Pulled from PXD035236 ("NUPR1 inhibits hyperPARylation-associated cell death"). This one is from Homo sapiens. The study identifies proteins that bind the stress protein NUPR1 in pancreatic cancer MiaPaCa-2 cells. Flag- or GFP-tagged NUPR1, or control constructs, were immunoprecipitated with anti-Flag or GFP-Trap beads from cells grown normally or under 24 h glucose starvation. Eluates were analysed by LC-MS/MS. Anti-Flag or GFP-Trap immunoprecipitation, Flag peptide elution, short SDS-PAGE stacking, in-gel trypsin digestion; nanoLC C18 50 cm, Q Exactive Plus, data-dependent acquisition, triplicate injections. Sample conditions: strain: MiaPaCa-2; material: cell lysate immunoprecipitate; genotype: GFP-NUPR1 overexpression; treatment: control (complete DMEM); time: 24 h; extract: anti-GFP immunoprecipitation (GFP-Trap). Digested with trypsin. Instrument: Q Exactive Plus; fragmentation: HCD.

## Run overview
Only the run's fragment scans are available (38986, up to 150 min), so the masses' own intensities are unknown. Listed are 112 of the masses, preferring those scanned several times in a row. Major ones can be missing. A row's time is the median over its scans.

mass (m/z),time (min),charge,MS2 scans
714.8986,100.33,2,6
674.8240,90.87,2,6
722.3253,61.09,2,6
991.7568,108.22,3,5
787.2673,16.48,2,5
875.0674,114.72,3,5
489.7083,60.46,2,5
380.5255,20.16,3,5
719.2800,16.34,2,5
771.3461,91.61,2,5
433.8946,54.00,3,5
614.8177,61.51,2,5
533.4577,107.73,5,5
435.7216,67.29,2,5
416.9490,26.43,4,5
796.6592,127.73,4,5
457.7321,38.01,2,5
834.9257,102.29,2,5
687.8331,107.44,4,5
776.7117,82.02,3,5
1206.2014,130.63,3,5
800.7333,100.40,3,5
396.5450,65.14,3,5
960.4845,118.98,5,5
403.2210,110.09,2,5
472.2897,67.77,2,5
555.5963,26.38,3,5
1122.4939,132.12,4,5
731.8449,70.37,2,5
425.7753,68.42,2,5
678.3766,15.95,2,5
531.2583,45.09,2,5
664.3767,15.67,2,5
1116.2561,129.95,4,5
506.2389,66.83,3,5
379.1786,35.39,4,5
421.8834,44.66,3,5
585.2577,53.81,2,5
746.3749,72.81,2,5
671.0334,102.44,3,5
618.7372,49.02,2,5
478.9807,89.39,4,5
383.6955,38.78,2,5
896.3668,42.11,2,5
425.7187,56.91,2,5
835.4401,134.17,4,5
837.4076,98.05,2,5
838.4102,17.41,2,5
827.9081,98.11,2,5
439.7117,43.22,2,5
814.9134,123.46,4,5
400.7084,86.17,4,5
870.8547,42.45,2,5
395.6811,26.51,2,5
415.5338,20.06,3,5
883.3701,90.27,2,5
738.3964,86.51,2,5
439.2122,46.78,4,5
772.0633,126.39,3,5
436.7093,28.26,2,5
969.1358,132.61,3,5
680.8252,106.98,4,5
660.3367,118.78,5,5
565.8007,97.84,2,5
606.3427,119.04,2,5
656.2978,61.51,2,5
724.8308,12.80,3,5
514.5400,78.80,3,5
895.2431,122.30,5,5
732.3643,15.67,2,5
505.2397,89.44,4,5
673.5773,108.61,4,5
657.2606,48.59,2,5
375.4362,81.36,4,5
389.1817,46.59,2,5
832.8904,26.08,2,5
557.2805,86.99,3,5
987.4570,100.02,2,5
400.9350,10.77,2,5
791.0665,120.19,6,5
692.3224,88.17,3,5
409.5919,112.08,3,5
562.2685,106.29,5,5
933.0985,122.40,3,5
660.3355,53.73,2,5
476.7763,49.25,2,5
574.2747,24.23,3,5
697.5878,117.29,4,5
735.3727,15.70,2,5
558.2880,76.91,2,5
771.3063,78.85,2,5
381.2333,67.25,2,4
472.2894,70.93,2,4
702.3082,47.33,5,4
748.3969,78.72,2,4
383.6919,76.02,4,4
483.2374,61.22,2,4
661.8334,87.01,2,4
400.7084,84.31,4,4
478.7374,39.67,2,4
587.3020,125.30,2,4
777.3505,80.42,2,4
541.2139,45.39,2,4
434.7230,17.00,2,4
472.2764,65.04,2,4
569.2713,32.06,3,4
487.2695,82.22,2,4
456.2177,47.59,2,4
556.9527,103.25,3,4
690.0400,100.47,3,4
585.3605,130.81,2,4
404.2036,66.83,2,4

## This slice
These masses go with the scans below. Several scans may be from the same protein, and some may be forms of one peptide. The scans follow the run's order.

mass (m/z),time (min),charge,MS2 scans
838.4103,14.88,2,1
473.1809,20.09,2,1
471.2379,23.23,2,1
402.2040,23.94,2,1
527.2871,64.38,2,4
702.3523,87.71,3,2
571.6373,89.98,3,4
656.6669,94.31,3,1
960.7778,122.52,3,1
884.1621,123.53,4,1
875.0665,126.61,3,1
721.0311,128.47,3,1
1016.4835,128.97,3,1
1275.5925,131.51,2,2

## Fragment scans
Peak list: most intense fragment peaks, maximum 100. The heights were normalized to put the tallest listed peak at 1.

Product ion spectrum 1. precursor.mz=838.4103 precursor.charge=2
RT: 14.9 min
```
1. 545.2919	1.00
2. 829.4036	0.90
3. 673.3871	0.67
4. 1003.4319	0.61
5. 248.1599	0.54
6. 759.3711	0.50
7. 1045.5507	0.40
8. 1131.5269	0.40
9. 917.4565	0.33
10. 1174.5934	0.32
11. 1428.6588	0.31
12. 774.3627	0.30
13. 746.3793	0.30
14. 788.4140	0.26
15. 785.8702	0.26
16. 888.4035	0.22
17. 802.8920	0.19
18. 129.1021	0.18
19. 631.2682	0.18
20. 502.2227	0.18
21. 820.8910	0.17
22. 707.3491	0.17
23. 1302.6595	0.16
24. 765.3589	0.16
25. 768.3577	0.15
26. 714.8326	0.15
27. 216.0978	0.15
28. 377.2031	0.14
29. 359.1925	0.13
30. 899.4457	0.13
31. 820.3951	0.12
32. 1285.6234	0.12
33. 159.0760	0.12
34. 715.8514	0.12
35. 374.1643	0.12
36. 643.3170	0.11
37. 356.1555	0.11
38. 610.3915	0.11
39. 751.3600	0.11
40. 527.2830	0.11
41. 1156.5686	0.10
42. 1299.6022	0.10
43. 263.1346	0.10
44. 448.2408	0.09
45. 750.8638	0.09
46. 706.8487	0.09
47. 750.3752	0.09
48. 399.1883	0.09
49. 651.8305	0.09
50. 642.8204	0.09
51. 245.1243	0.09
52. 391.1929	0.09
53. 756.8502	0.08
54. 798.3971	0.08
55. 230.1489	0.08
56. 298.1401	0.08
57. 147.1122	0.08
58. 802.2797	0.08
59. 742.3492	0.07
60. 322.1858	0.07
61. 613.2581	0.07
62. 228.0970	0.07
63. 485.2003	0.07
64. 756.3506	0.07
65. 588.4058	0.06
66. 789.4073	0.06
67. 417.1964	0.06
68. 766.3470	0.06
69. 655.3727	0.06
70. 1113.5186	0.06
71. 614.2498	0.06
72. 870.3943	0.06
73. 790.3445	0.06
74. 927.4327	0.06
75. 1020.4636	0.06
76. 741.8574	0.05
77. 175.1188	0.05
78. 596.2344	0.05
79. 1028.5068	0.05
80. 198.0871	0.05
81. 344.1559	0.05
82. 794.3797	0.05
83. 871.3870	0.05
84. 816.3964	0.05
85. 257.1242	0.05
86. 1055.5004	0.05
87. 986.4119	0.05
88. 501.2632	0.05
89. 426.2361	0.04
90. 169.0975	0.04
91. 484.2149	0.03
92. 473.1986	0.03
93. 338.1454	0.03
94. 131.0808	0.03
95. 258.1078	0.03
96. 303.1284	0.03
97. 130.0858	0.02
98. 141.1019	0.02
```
Ranked matches:
  ASSQQEKEDKPAETK: high, 99%
Annotated peaks: 545.2919 y5 | 829.4036 precursor-H2O(2+) | 673.3871 y6 | 1003.4319 b9 | 248.1599 y2 | 1045.5507 y9 | 1131.5269 b10 | 917.4565 y8 | 1174.5934 y10 | 1428.6588 b13 | 788.4140 y7 | 888.4035 b8 | 802.8920 y14(2+) | 129.1021 y1-H2O | 631.2682 b6 | 502.2227 b5 | 707.3491 y12-NH3(2+) | 1302.6595 y11 | 765.3589 b14(2+) | 714.8326 b13(2+) | 216.0978 internal-SQ | 377.2031 y3 | 359.1925 y3-H2O | 899.4457 y8-H2O | 1285.6234 y11-NH3 | 159.0760 b2 | 374.1643 b4 | 643.3170 y11-NH3(2+) | 356.1555 b4-H2O | 751.3600 y13-NH3(2+) M+1 | 527.2830 y5-H2O | 448.2408 y4 | 750.8638 y13-NH3(2+) | 706.8487 y12-H2O(2+) | 750.3752 y13-H2O(2+) | 399.1883 internal-PAET | 651.8305 y11(2+) | 642.8204 y11-H2O(2+) | 756.8502 b14-NH3(2+) | 230.1489 y2-H2O | 298.1401 internal-PAE | 147.1122 y1 | 613.2581 b6-H2O | 228.0970 b3-H2O | 485.2003 b5-NH3 | 756.3506 b14-H2O(2+) | 655.3727 y6-H2O | 1113.5186 b10-H2O | 870.3943 b8-H2O | 198.0871 internal-SQ-H2O | 344.1559 internal-SQQ | 794.3797 y14-NH3(2+) | 257.1242 internal-QQ | 986.4119 b9-NH3 | 501.2632 internal-KEDK | 426.2361 internal-KPAE | 169.0975 internal-PA | 484.2149 b5-H2O | 473.1986 internal-SQQE | 131.0808 a2 | 258.1078 internal-QE | 303.1284 internal-SSQ | 130.0858 y1-NH3 | 141.1019 internal-PA-CO

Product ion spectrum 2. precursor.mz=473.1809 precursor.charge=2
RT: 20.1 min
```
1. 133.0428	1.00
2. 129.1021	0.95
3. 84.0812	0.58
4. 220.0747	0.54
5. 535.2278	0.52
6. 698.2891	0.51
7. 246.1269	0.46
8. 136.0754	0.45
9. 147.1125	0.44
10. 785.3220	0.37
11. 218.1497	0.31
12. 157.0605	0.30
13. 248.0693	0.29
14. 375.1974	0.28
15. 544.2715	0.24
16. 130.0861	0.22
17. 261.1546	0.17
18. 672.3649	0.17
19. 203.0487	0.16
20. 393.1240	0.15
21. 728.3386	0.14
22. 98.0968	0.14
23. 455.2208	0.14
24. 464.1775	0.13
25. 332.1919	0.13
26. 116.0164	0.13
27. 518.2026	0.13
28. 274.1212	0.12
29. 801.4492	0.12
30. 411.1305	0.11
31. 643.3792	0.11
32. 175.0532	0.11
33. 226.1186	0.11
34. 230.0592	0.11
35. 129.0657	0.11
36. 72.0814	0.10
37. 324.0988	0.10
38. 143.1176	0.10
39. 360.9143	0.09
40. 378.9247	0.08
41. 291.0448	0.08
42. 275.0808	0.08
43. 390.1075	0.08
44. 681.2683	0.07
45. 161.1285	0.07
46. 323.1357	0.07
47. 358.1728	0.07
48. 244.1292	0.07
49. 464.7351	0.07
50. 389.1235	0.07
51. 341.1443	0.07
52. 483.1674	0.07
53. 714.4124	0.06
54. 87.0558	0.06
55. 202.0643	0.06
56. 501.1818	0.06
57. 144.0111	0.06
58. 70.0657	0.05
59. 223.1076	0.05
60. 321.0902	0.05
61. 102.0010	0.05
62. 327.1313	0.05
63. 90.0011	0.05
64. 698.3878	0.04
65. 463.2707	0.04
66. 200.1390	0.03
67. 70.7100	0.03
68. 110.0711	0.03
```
Ranked matches:
  C(+57.02)SYC(+57.02)NNK: high, 99%
Annotated peaks: 133.0428 a1 | 129.1021 y1-H2O | 84.0812 immonium K-NH3 | 220.0747 a2 | 535.2278 y4 | 698.2891 y5 | 136.0754 immonium Y | 147.1125 y1 | 785.3220 y6 | 248.0693 b2 | 375.1974 y3 | 130.0861 y1-NH3 | 261.1546 y2 | 393.1240 b3-H2O | 464.1775 precursor-H2O(2+) | 518.2026 y4-NH3 | 411.1305 b3 | 230.0592 b2-H2O | 324.0988 internal-YC(+57.02) | 275.0808 internal-C(+57.02)N | 681.2683 y5-NH3 | 358.1728 y3-NH3 | 244.1292 y2-NH3 | 389.1235 internal-C(+57.02)NN | 87.0558 immonium N

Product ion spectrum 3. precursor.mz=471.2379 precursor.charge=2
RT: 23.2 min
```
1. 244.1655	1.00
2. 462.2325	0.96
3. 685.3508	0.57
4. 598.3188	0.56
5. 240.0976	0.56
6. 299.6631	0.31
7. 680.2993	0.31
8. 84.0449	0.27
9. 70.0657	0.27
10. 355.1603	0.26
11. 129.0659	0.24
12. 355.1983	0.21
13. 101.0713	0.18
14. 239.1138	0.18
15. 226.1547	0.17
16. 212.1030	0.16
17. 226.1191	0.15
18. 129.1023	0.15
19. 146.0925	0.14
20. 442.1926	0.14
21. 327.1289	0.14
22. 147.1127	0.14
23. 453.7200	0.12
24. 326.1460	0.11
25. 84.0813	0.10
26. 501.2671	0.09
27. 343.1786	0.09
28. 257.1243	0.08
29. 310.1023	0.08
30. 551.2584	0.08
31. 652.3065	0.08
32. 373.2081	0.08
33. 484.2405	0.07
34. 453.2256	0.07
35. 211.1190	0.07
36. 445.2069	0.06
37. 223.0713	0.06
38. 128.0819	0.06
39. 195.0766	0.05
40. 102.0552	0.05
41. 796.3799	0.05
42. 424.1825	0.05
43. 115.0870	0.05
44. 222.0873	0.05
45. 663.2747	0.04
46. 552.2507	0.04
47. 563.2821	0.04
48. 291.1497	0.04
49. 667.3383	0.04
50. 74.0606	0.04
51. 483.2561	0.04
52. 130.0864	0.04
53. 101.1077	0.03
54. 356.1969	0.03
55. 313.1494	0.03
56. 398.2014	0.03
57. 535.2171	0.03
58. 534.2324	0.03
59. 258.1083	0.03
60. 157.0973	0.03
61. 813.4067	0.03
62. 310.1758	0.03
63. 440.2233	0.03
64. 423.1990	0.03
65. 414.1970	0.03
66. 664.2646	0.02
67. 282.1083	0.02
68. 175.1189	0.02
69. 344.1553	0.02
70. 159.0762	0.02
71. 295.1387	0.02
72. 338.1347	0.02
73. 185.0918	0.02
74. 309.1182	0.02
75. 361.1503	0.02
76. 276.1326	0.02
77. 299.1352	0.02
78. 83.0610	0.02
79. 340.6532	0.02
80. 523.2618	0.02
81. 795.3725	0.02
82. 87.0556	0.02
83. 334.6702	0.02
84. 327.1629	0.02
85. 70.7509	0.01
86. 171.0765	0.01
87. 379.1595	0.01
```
Ranked matches:
  QQSPQEPK: high, 99%
Annotated peaks: 244.1655 y2 | 462.2325 precursor-H2O(2+) | 685.3508 y6 | 598.3188 y5 | 240.0976 b2-NH3 | 299.6631 y5(2+) | 680.2993 b6-H2O | 84.0449 immonium E-H2O | 70.0657 immonium P | 355.1603 internal-PQE | 355.1983 y3-H2O | 101.0713 a1 | 239.1138 b2-H2O | 226.1547 y2-H2O | 226.1191 internal-PQ | 129.1023 y1-H2O | 442.1926 internal-SPQE | 327.1289 b3-NH3 | 147.1127 y1 | 326.1460 b3-H2O | 84.0813 immonium K-NH3 | 501.2671 y4 | 343.1786 y6(2+) | 257.1243 b2 | 551.2584 b5-H2O | 373.2081 y3 | 484.2405 y4-NH3 | 102.0552 immonium E | 796.3799 y7-NH3 | 424.1825 b4-NH3 | 291.1497 y5-NH3(2+) | 667.3383 y6-H2O | 483.2561 y4-H2O | 130.0864 y1-NH3 | 101.1077 immonium K | 313.1494 internal-QSP | 398.2014 y7-H2O(2+) | 258.1083 internal-QE | 157.0973 internal-SP-CO | 813.4067 y7 | 423.1990 b4-H2O | 344.1553 b3 | 295.1387 internal-QSP-H2O | 185.0918 internal-SP

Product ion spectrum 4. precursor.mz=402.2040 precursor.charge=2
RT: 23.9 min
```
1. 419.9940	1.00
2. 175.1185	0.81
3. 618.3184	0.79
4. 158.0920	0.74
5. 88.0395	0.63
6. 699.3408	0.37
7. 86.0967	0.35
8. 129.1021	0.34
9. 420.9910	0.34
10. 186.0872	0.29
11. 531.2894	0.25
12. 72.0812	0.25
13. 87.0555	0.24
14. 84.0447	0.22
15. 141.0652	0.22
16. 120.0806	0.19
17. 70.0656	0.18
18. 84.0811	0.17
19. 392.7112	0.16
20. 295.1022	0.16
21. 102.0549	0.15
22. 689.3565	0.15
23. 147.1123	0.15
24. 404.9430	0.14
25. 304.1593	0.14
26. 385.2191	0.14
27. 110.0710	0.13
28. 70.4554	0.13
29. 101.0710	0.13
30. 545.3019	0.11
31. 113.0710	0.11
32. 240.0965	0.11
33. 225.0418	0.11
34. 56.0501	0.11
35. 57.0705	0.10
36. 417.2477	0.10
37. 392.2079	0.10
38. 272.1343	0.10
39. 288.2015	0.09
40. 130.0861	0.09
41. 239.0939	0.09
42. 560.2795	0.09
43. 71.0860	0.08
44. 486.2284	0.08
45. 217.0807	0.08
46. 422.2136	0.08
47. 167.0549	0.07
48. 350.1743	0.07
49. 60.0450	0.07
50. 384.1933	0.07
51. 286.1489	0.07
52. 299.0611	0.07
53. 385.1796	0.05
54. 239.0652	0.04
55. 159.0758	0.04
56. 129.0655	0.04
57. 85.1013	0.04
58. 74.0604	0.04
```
Ranked matches:
  NASNLER: high, 99%
Annotated peaks: 175.1185 y1 | 618.3184 y5 | 158.0920 a2 | 86.0967 immonium L/I | 186.0872 b2 | 531.2894 y4 | 87.0555 a1 | 84.0447 immonium E-H2O | 102.0549 immonium E | 689.3565 y6 | 304.1593 y2 | 417.2477 y3 | 60.0450 immonium S | 286.1489 y2-H2O

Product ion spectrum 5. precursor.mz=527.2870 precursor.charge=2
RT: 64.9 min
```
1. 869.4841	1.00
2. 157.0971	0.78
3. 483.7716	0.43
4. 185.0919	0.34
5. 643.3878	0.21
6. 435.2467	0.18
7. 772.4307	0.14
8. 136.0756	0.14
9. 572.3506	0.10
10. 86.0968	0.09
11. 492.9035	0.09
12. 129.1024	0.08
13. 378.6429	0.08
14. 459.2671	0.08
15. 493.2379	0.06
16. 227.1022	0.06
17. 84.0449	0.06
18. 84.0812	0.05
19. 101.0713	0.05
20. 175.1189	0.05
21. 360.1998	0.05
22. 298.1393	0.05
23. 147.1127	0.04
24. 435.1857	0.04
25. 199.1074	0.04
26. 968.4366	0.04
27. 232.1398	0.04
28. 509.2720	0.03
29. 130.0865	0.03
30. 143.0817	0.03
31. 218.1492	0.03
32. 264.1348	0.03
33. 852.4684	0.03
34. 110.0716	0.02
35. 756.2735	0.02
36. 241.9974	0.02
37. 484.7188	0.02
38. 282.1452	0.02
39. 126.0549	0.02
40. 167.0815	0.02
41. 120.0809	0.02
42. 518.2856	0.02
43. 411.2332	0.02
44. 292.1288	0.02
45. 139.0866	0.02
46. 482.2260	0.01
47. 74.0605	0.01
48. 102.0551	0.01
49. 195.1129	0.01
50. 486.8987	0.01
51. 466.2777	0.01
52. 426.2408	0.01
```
Ranked matches:
  SPPEALVQGR: high, 99%
Annotated peaks: 869.4841 y8 | 157.0971 a2 | 483.7716 y9(2+) | 185.0919 b2 | 643.3878 y6 | 435.2467 y8(2+) | 772.4307 y7 | 572.3506 y5 | 86.0968 immonium L/I | 459.2671 y4 | 227.1022 internal-PE | 84.0449 immonium E-H2O | 101.0713 immonium Q | 175.1189 y1 | 360.1998 y3 | 298.1393 internal-PEA | 199.1074 internal-PE-CO | 232.1398 y2 | 264.1348 b3-H2O | 282.1452 b3 | 167.0815 b2-H2O | 518.2856 precursor-H2O(2+) | 482.2260 b5 | 102.0551 immonium E | 195.1129 internal-PP | 426.2408 y8-H2O(2+)

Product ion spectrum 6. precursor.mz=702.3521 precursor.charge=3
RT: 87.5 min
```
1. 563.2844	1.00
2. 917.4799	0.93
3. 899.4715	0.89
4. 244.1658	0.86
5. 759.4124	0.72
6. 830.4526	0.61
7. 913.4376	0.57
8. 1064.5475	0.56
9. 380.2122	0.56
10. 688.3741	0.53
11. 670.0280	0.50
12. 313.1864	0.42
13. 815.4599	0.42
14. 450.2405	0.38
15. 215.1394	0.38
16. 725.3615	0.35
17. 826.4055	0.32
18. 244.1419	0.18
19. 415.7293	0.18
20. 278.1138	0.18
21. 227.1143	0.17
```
Ranked matches:
  SRPFTVAASFQSTSVKS(+79.97)PK: fairly high, 95%
Annotated peaks: 917.4799 b9 | 899.4715 b9-H2O | 244.1658 y2 | 759.4124 b7 | 830.4526 b8 | 913.4376 y8 | 1064.5475 b10 | 380.2122 b7(2+) | 688.3741 b6 | 313.1864 y3-H3PO4 | 815.4599 y8-H3PO4 | 450.2405 b9-H2O(2+) | 725.3615 y6 | 826.4055 y7 | 244.1419 b2 | 415.7293 b8(2+) | 227.1143 b2-NH3

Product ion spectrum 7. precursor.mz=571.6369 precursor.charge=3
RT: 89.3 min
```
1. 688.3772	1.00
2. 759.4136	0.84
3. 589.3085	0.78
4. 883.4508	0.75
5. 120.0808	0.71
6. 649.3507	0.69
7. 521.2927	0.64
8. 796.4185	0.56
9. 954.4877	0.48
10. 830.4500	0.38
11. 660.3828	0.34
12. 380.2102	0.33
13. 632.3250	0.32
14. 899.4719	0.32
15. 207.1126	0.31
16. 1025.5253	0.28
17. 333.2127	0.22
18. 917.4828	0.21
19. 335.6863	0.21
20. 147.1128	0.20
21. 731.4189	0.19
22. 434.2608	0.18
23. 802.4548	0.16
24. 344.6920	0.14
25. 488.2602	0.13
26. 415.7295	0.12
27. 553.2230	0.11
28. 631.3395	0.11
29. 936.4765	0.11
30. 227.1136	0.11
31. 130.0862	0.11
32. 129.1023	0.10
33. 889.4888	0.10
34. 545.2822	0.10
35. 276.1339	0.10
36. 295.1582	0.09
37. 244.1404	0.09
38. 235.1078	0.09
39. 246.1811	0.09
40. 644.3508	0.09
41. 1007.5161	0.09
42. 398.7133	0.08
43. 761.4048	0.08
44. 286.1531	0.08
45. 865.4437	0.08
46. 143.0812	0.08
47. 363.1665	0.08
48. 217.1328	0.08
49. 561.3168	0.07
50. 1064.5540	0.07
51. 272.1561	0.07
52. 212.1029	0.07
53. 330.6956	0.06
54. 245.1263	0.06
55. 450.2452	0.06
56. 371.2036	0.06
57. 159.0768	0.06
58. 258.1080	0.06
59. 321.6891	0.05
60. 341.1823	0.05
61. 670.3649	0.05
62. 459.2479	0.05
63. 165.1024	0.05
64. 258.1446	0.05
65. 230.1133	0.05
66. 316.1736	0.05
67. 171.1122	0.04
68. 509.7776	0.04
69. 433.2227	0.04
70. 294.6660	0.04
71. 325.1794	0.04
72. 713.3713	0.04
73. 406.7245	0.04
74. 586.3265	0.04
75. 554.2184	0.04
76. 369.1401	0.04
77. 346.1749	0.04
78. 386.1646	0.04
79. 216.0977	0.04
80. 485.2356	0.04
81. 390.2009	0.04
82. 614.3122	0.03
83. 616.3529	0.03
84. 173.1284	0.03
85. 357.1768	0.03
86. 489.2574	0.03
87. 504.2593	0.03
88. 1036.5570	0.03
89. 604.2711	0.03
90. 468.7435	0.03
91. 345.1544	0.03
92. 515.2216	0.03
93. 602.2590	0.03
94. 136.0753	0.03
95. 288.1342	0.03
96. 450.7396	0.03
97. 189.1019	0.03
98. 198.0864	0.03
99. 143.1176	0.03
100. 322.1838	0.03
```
Relative to scan 6, this peptide measures about 392.15 Da lighter. Shared peaks include scan 6's b2, b6, b7, b7(2+), b8, b8(2+), b9 and b10. Shifted by that mass: that scan's y6 to 333.2127 (y3 here), y7 to 434.2608 (y4 here), y8 to 521.2927 (y5 here).
Ranked matches:
  SRPFTVAASFQSTSVK: high, 99%
Annotated peaks: 688.3772 b6 | 759.4136 b7 | 589.3085 b5 | 883.4508 y8 | 120.0808 immonium F | 649.3507 y6 | 521.2927 y5 | 796.4185 y7 | 954.4877 y9 | 830.4500 b8 | 660.3828 a6 | 380.2102 b7(2+) | 632.3250 y6-NH3 | 899.4719 b9-H2O | 207.1126 internal-SF-CO | 1025.5253 y10 | 333.2127 y3 | 917.4828 b9 | 335.6863 b6-H2O(2+) | 147.1128 y1 | 731.4189 a7 | 434.2608 y4 | 802.4548 a8 | 344.6920 b6(2+) | 488.2602 b4 | 415.7295 b8(2+) | 631.3395 y6-H2O | 936.4765 y9-H2O | 227.1136 b2-NH3 | 130.0862 y1-NH3 | 129.1023 y1-H2O | 889.4888 a9 | 276.1339 internal-FQ | 295.1582 b5(2+) | 244.1404 b2 | 235.1078 internal-SF | 246.1811 y2 | 1007.5161 y10-H2O | 398.7133 y7(2+) | 286.1531 b5-H2O(2+) | 865.4437 y8-H2O | 143.0812 internal-AA | 363.1665 internal-SFQ | 217.1328 internal-PF-CO | 561.3168 a5 | 1064.5540 b10 | 212.1029 internal-AAS-H2O | 245.1263 internal-PF | 371.2036 b7-H2O(2+) | 159.0768 internal-AS | 670.3649 b6-H2O | 459.2479 b9(2+) | 230.1133 internal-AAS | 316.1736 y6-H2O(2+) | 171.1122 internal-VA | 433.2227 y8-H2O(2+) | 325.1794 y6(2+) | 406.7245 b8-H2O(2+) | 346.1749 internal-PFT | 216.0977 internal-QS | 390.2009 y7-NH3(2+) | 1036.5570 a10 | 468.7435 y9-H2O(2+) | 345.1544 internal-SFQ-H2O | 198.0864 internal-QS-H2O | 143.1176 internal-VA-CO

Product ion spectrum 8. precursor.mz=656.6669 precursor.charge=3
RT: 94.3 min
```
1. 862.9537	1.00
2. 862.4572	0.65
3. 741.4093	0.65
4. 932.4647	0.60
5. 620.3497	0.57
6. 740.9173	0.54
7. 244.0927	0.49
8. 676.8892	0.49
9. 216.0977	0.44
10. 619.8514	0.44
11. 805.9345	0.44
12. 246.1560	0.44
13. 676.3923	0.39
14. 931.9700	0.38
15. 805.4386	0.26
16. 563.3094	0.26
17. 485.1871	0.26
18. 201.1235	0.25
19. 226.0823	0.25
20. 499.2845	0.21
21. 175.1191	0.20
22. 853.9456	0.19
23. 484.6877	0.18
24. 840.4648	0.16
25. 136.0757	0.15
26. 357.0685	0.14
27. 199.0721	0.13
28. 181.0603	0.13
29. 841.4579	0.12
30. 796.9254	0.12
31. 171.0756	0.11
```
Ranked matches:
  NENEEILERPAQLAN(+0.98)AR: fairly high, 85%
Annotated peaks: 862.9537 y15(2+) | 741.4093 y13(2+) | 620.3497 y11(2+) | 244.0927 b2 | 676.8892 y12(2+) | 216.0977 a2 | 805.9345 y14(2+) | 246.1560 y2 | 226.0823 b2-H2O | 499.2845 y9(2+) | 175.1191 y1 | 853.9456 y15-H2O(2+) | 841.4579 y8 | 796.9254 y14-H2O(2+)

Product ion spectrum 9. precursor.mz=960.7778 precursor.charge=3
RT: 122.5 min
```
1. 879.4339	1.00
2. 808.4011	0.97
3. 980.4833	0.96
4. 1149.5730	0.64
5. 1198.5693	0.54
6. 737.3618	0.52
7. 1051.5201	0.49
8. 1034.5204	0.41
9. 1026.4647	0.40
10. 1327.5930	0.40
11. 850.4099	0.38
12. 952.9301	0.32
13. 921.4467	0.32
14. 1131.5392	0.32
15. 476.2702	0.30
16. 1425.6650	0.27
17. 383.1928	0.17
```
Ranked matches:
  E(+57.02)KLC(+57.02)YVALDFEQEM(+15.99)ATAASSSSLEK: low, 40%
  EK(+57.02)LC(+57.02)YVALDFEQEM(+15.99)ATAASSSSLEK: very low, 30%
Same sequence; the site is what is uncertain.
Annotated peaks (best match): 879.4339 y9 | 808.4011 y8 | 980.4833 y10 | 1198.5693 y12 | 737.3618 y7 | 1051.5201 y11 | 1034.5204 b8 | 1327.5930 y13 | 850.4099 b6 | 921.4467 b7 | 1131.5392 b9-H2O | 476.2702 y4 | 1425.6650 b11

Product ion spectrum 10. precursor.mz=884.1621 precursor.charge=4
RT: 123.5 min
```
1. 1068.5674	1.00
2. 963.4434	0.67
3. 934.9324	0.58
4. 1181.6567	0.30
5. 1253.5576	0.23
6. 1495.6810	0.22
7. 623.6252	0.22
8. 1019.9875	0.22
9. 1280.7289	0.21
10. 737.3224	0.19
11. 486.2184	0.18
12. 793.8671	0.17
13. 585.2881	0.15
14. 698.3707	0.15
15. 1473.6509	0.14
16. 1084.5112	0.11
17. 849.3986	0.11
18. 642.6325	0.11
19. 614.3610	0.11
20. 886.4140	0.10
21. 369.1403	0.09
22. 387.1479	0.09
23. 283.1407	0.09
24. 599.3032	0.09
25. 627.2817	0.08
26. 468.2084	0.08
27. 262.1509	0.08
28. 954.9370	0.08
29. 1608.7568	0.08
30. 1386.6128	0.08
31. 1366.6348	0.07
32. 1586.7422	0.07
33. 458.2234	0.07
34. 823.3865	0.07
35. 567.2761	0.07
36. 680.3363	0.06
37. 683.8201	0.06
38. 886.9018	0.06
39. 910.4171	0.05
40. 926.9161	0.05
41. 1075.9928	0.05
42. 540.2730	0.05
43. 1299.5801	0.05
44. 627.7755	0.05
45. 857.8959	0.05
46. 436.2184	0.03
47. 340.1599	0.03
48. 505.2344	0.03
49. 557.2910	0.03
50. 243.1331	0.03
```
Ranked matches:
  KISEN(+0.98)SYSLDDLEIGPGQLSSSTFDSEKNESR: fairly high, 90%
Annotated peaks: 963.4434 y18(2+) | 934.9324 y17(2+) | 1253.5576 b11 | 1495.6810 b13 | 623.6252 y17(3+) | 1019.9875 y19(2+) | 737.3224 y13(2+) | 793.8671 y14(2+) | 1473.6509 y13 | 1084.5112 y20(2+) | 849.3986 y7 | 642.6325 y18(3+) | 886.4140 y16(2+) | 283.1407 internal-PGQ | 627.2817 b11(2+) | 262.1509 y2 | 954.9370 y18-NH3(2+) | 1608.7568 b14 | 1386.6128 y12 | 1366.6348 b12 | 1586.7422 y14 | 823.3865 b7 | 680.3363 y19(3+) | 683.8201 b12(2+) | 910.4171 b8 | 1075.9928 y20-NH3(2+) | 1299.5801 y11 | 857.8959 y15(2+) | 340.1599 internal-GPGQ | 505.2344 y4 | 243.1331 internal-LE

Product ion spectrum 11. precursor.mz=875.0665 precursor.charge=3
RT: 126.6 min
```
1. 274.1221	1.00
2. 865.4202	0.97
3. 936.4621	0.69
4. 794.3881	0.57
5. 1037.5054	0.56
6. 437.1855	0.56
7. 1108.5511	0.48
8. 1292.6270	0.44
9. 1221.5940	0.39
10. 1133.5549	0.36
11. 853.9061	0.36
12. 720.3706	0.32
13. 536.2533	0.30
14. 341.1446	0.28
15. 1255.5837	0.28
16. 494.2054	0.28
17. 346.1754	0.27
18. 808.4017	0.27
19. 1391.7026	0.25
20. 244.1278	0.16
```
Ranked matches:
  LC(+57.02)YVALDFEQEM(+15.99)ATAASSSSLE(+57.02)K: very low, 35%
Annotated peaks: 274.1221 b2 | 865.4202 y8 | 936.4621 y9 | 794.3881 y7 | 1037.5054 y10 | 437.1855 b3 | 1108.5511 y11 | 720.3706 b6 | 536.2533 b4 | 1255.5837 y12 | 494.2054 internal-C(+57.02)YVA | 244.1278 internal-ATA

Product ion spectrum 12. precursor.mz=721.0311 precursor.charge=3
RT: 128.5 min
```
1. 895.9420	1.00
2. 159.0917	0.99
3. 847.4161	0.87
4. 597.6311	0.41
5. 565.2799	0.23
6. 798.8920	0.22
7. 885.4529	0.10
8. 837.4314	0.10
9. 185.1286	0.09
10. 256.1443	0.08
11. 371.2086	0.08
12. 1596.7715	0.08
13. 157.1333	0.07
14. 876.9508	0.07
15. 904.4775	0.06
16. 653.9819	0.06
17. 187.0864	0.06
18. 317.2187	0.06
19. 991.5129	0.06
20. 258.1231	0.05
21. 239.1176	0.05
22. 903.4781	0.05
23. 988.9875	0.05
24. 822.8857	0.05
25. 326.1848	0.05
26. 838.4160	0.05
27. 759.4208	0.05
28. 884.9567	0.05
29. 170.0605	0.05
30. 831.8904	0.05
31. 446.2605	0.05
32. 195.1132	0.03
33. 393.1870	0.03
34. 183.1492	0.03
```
Ranked matches:
  IAWPPPTELGSSGSALEEGIK plus a sodium ion in place of a proton (+21.982 Da), site not determined: low, 40%
Annotated peaks: 895.9420 y18(2+) | 159.0917 immonium W | 847.4161 y17(2+) | 597.6311 y18(3+) | 798.8920 y16(2+) | 185.1286 b2 | 371.2086 b3 | 1596.7715 y16 | 157.1333 a2 | 317.2187 y3 | 258.1231 internal-AW | 903.4781 y9 | 988.9875 y19(2+) | 838.4160 y17-H2O(2+) | 759.4208 y7 | 446.2605 y4 | 195.1132 internal-PP

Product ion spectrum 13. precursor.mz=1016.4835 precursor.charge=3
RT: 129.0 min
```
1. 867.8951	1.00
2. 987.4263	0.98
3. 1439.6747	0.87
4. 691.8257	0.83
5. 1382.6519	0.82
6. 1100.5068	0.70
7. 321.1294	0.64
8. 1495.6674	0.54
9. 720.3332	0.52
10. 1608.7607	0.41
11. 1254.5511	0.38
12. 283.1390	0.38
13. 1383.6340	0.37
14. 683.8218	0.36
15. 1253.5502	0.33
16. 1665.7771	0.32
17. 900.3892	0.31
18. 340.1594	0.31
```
Against scan 10, the neutral mass is about 486.19 Da lighter. Recurring here: scan 10's b11, b12(2+), b13 and b14. Moved by the same mass, divided by the ion's charge: scan 10's y17(2+) to 691.8257 (y13(2+) here), y18(2+) to 720.3332 (y14(2+) here).
Ranked matches:
  KISEN(+0.98)SYSLDDLEIGPGQLSSSTFDSEK: medium, 75%
Annotated peaks: 987.4263 y9 | 1439.6747 y14 | 691.8257 y13(2+) | 1382.6519 y13 | 1100.5068 y10 | 1495.6674 b13 | 720.3332 y14(2+) | 1608.7607 b14 | 1254.5511 b11 M+1 | 283.1390 internal-PGQ | 683.8218 b12(2+) | 1253.5502 b11 | 1665.7771 b15 | 900.3892 y8 | 340.1594 internal-GPGQ

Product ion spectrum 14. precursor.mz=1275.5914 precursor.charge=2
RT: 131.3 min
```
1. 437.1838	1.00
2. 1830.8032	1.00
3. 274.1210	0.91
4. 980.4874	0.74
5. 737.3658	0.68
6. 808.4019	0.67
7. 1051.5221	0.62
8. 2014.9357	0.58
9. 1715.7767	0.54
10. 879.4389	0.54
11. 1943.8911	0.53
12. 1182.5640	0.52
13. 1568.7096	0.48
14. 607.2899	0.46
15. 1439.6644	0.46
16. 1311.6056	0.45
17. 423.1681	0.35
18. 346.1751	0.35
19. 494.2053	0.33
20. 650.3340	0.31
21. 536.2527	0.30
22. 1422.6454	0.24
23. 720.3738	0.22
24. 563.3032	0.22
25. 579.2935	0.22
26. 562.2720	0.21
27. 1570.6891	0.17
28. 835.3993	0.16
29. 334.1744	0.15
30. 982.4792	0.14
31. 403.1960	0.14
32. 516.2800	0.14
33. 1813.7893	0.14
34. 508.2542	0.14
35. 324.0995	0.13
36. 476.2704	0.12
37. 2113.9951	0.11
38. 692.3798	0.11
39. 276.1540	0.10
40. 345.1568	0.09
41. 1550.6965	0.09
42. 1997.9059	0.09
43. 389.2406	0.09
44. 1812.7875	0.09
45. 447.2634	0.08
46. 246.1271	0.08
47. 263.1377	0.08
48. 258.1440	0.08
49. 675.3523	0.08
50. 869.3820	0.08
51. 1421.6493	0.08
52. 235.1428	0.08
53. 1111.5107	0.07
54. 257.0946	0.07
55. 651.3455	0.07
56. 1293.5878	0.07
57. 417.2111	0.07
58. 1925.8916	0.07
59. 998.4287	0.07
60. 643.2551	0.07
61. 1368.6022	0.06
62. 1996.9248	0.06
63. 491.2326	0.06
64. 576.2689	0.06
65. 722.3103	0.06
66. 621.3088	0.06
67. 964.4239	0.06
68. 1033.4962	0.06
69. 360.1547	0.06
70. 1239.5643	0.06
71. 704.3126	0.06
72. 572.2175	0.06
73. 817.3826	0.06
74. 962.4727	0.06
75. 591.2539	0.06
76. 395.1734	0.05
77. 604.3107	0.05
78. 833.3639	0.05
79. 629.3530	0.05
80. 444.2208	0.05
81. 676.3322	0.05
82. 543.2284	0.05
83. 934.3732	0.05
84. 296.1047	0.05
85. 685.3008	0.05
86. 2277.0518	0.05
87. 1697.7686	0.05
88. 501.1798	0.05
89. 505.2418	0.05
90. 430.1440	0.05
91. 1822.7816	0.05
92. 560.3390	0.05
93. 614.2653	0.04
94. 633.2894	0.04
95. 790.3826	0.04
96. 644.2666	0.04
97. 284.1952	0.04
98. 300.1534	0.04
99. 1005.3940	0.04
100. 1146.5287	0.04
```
Ranked matches:
  LC(+57.02)YVALDFEQEMATAASSSSLEK: high, 99%
Annotated peaks: 437.1838 b3 | 1830.8032 y17 | 274.1210 b2 | 980.4874 y10 | 737.3658 y7 | 808.4019 y8 | 1051.5221 y11 | 2014.9357 y19 | 1715.7767 y16 | 879.4389 y9 | 1943.8911 y18 | 1182.5640 y12 | 1568.7096 y15 | 607.2899 b5 | 1439.6644 y14 | 1311.6056 y13 | 423.1681 internal-C(+57.02)YV | 494.2053 internal-C(+57.02)YVA | 650.3340 y6 | 536.2527 b4 | 1422.6454 y14-NH3 | 720.3738 b6 | 563.3032 y5 | 579.2935 a5 | 1570.6891 b13 | 835.3993 b7 | 334.1744 internal-YVA | 1813.7893 y17-H2O M+1 | 508.2542 a4 | 324.0995 internal-C(+57.02)Y | 476.2704 y4 | 2113.9951 y20 | 692.3798 a6 | 276.1540 y2 | 1550.6965 y15-H2O | 1997.9059 y19-NH3 | 389.2406 y3 | 1812.7875 y17-H2O | 246.1271 a2 | 263.1377 internal-YV | 258.1440 y2-H2O | 1421.6493 y14-H2O | 235.1428 internal-YV-CO | 1111.5107 b9 | 1293.5878 y13-H2O | 1925.8916 y18-H2O | 1368.6022 b11 | 1996.9248 y19-H2O | 1239.5643 b10 | 817.3826 b7-H2O | 962.4727 y10-H2O | 296.1047 internal-C(+57.02)Y-CO | 2277.0518 y21 | 1697.7686 y16-H2O | 284.1952 internal-VAL | 300.1534 internal-ALD

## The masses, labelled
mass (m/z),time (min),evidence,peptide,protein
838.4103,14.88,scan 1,ASSQQEKEDKPAETK,LIMA1
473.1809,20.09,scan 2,C(+57.02)SYC(+57.02)NNK,LIMA1
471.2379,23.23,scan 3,QQSPQEPK,LIMA1
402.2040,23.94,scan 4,NASNLER,LUZP1
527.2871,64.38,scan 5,SPPEALVQGR,LIMA1
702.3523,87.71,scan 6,SRPFTVAASFQSTSVKS(+79.97)PK,LIMA1
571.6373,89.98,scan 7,SRPFTVAASFQSTSVK,LIMA1
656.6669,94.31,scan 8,NENEEILERPAQLAN(+0.98)AR,LIMA1
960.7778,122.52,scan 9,E(+57.02)KLC(+57.02)YVALDFEQEM(+15.99)ATAASSSSLEK (only a guess),"ACTB (or a close relative), if the peptide is right"
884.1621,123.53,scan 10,KISEN(+0.98)SYSLDDLEIGPGQLSSSTFDSEKNESR,LIMA1
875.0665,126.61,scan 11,LC(+57.02)YVALDFEQEM(+15.99)ATAASSSSLE(+57.02)K (only a guess),"ACTB (or a close relative), if the peptide is right"
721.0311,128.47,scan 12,"IAWPPPTELGSSGSALEEGIK and a sodium ion in place of a proton (+21.982 Da), position not fixed by the fragments (only a guess)","LIMA1, if the peptide is right"
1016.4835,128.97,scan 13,KISEN(+0.98)SYSLDDLEIGPGQLSSSTFDSEK (uncertain),"LIMA1, if the peptide is right"
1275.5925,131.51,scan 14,LC(+57.02)YVALDFEQEMATAASSSSLEK,ACTB (or a close relative)

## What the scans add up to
- Scans 1, 2, 3, 5, 6, 7, 8 and 10: 8 peptides of LIM domain and actin-binding protein 1 (LIMA1, Q9UHB6). These scans cover residues 132-141, 223-254, 417-423, 469-485, 512-526, 588-606 and 696-703 of its 759 residues. Scans 12 and 13 may belong here too.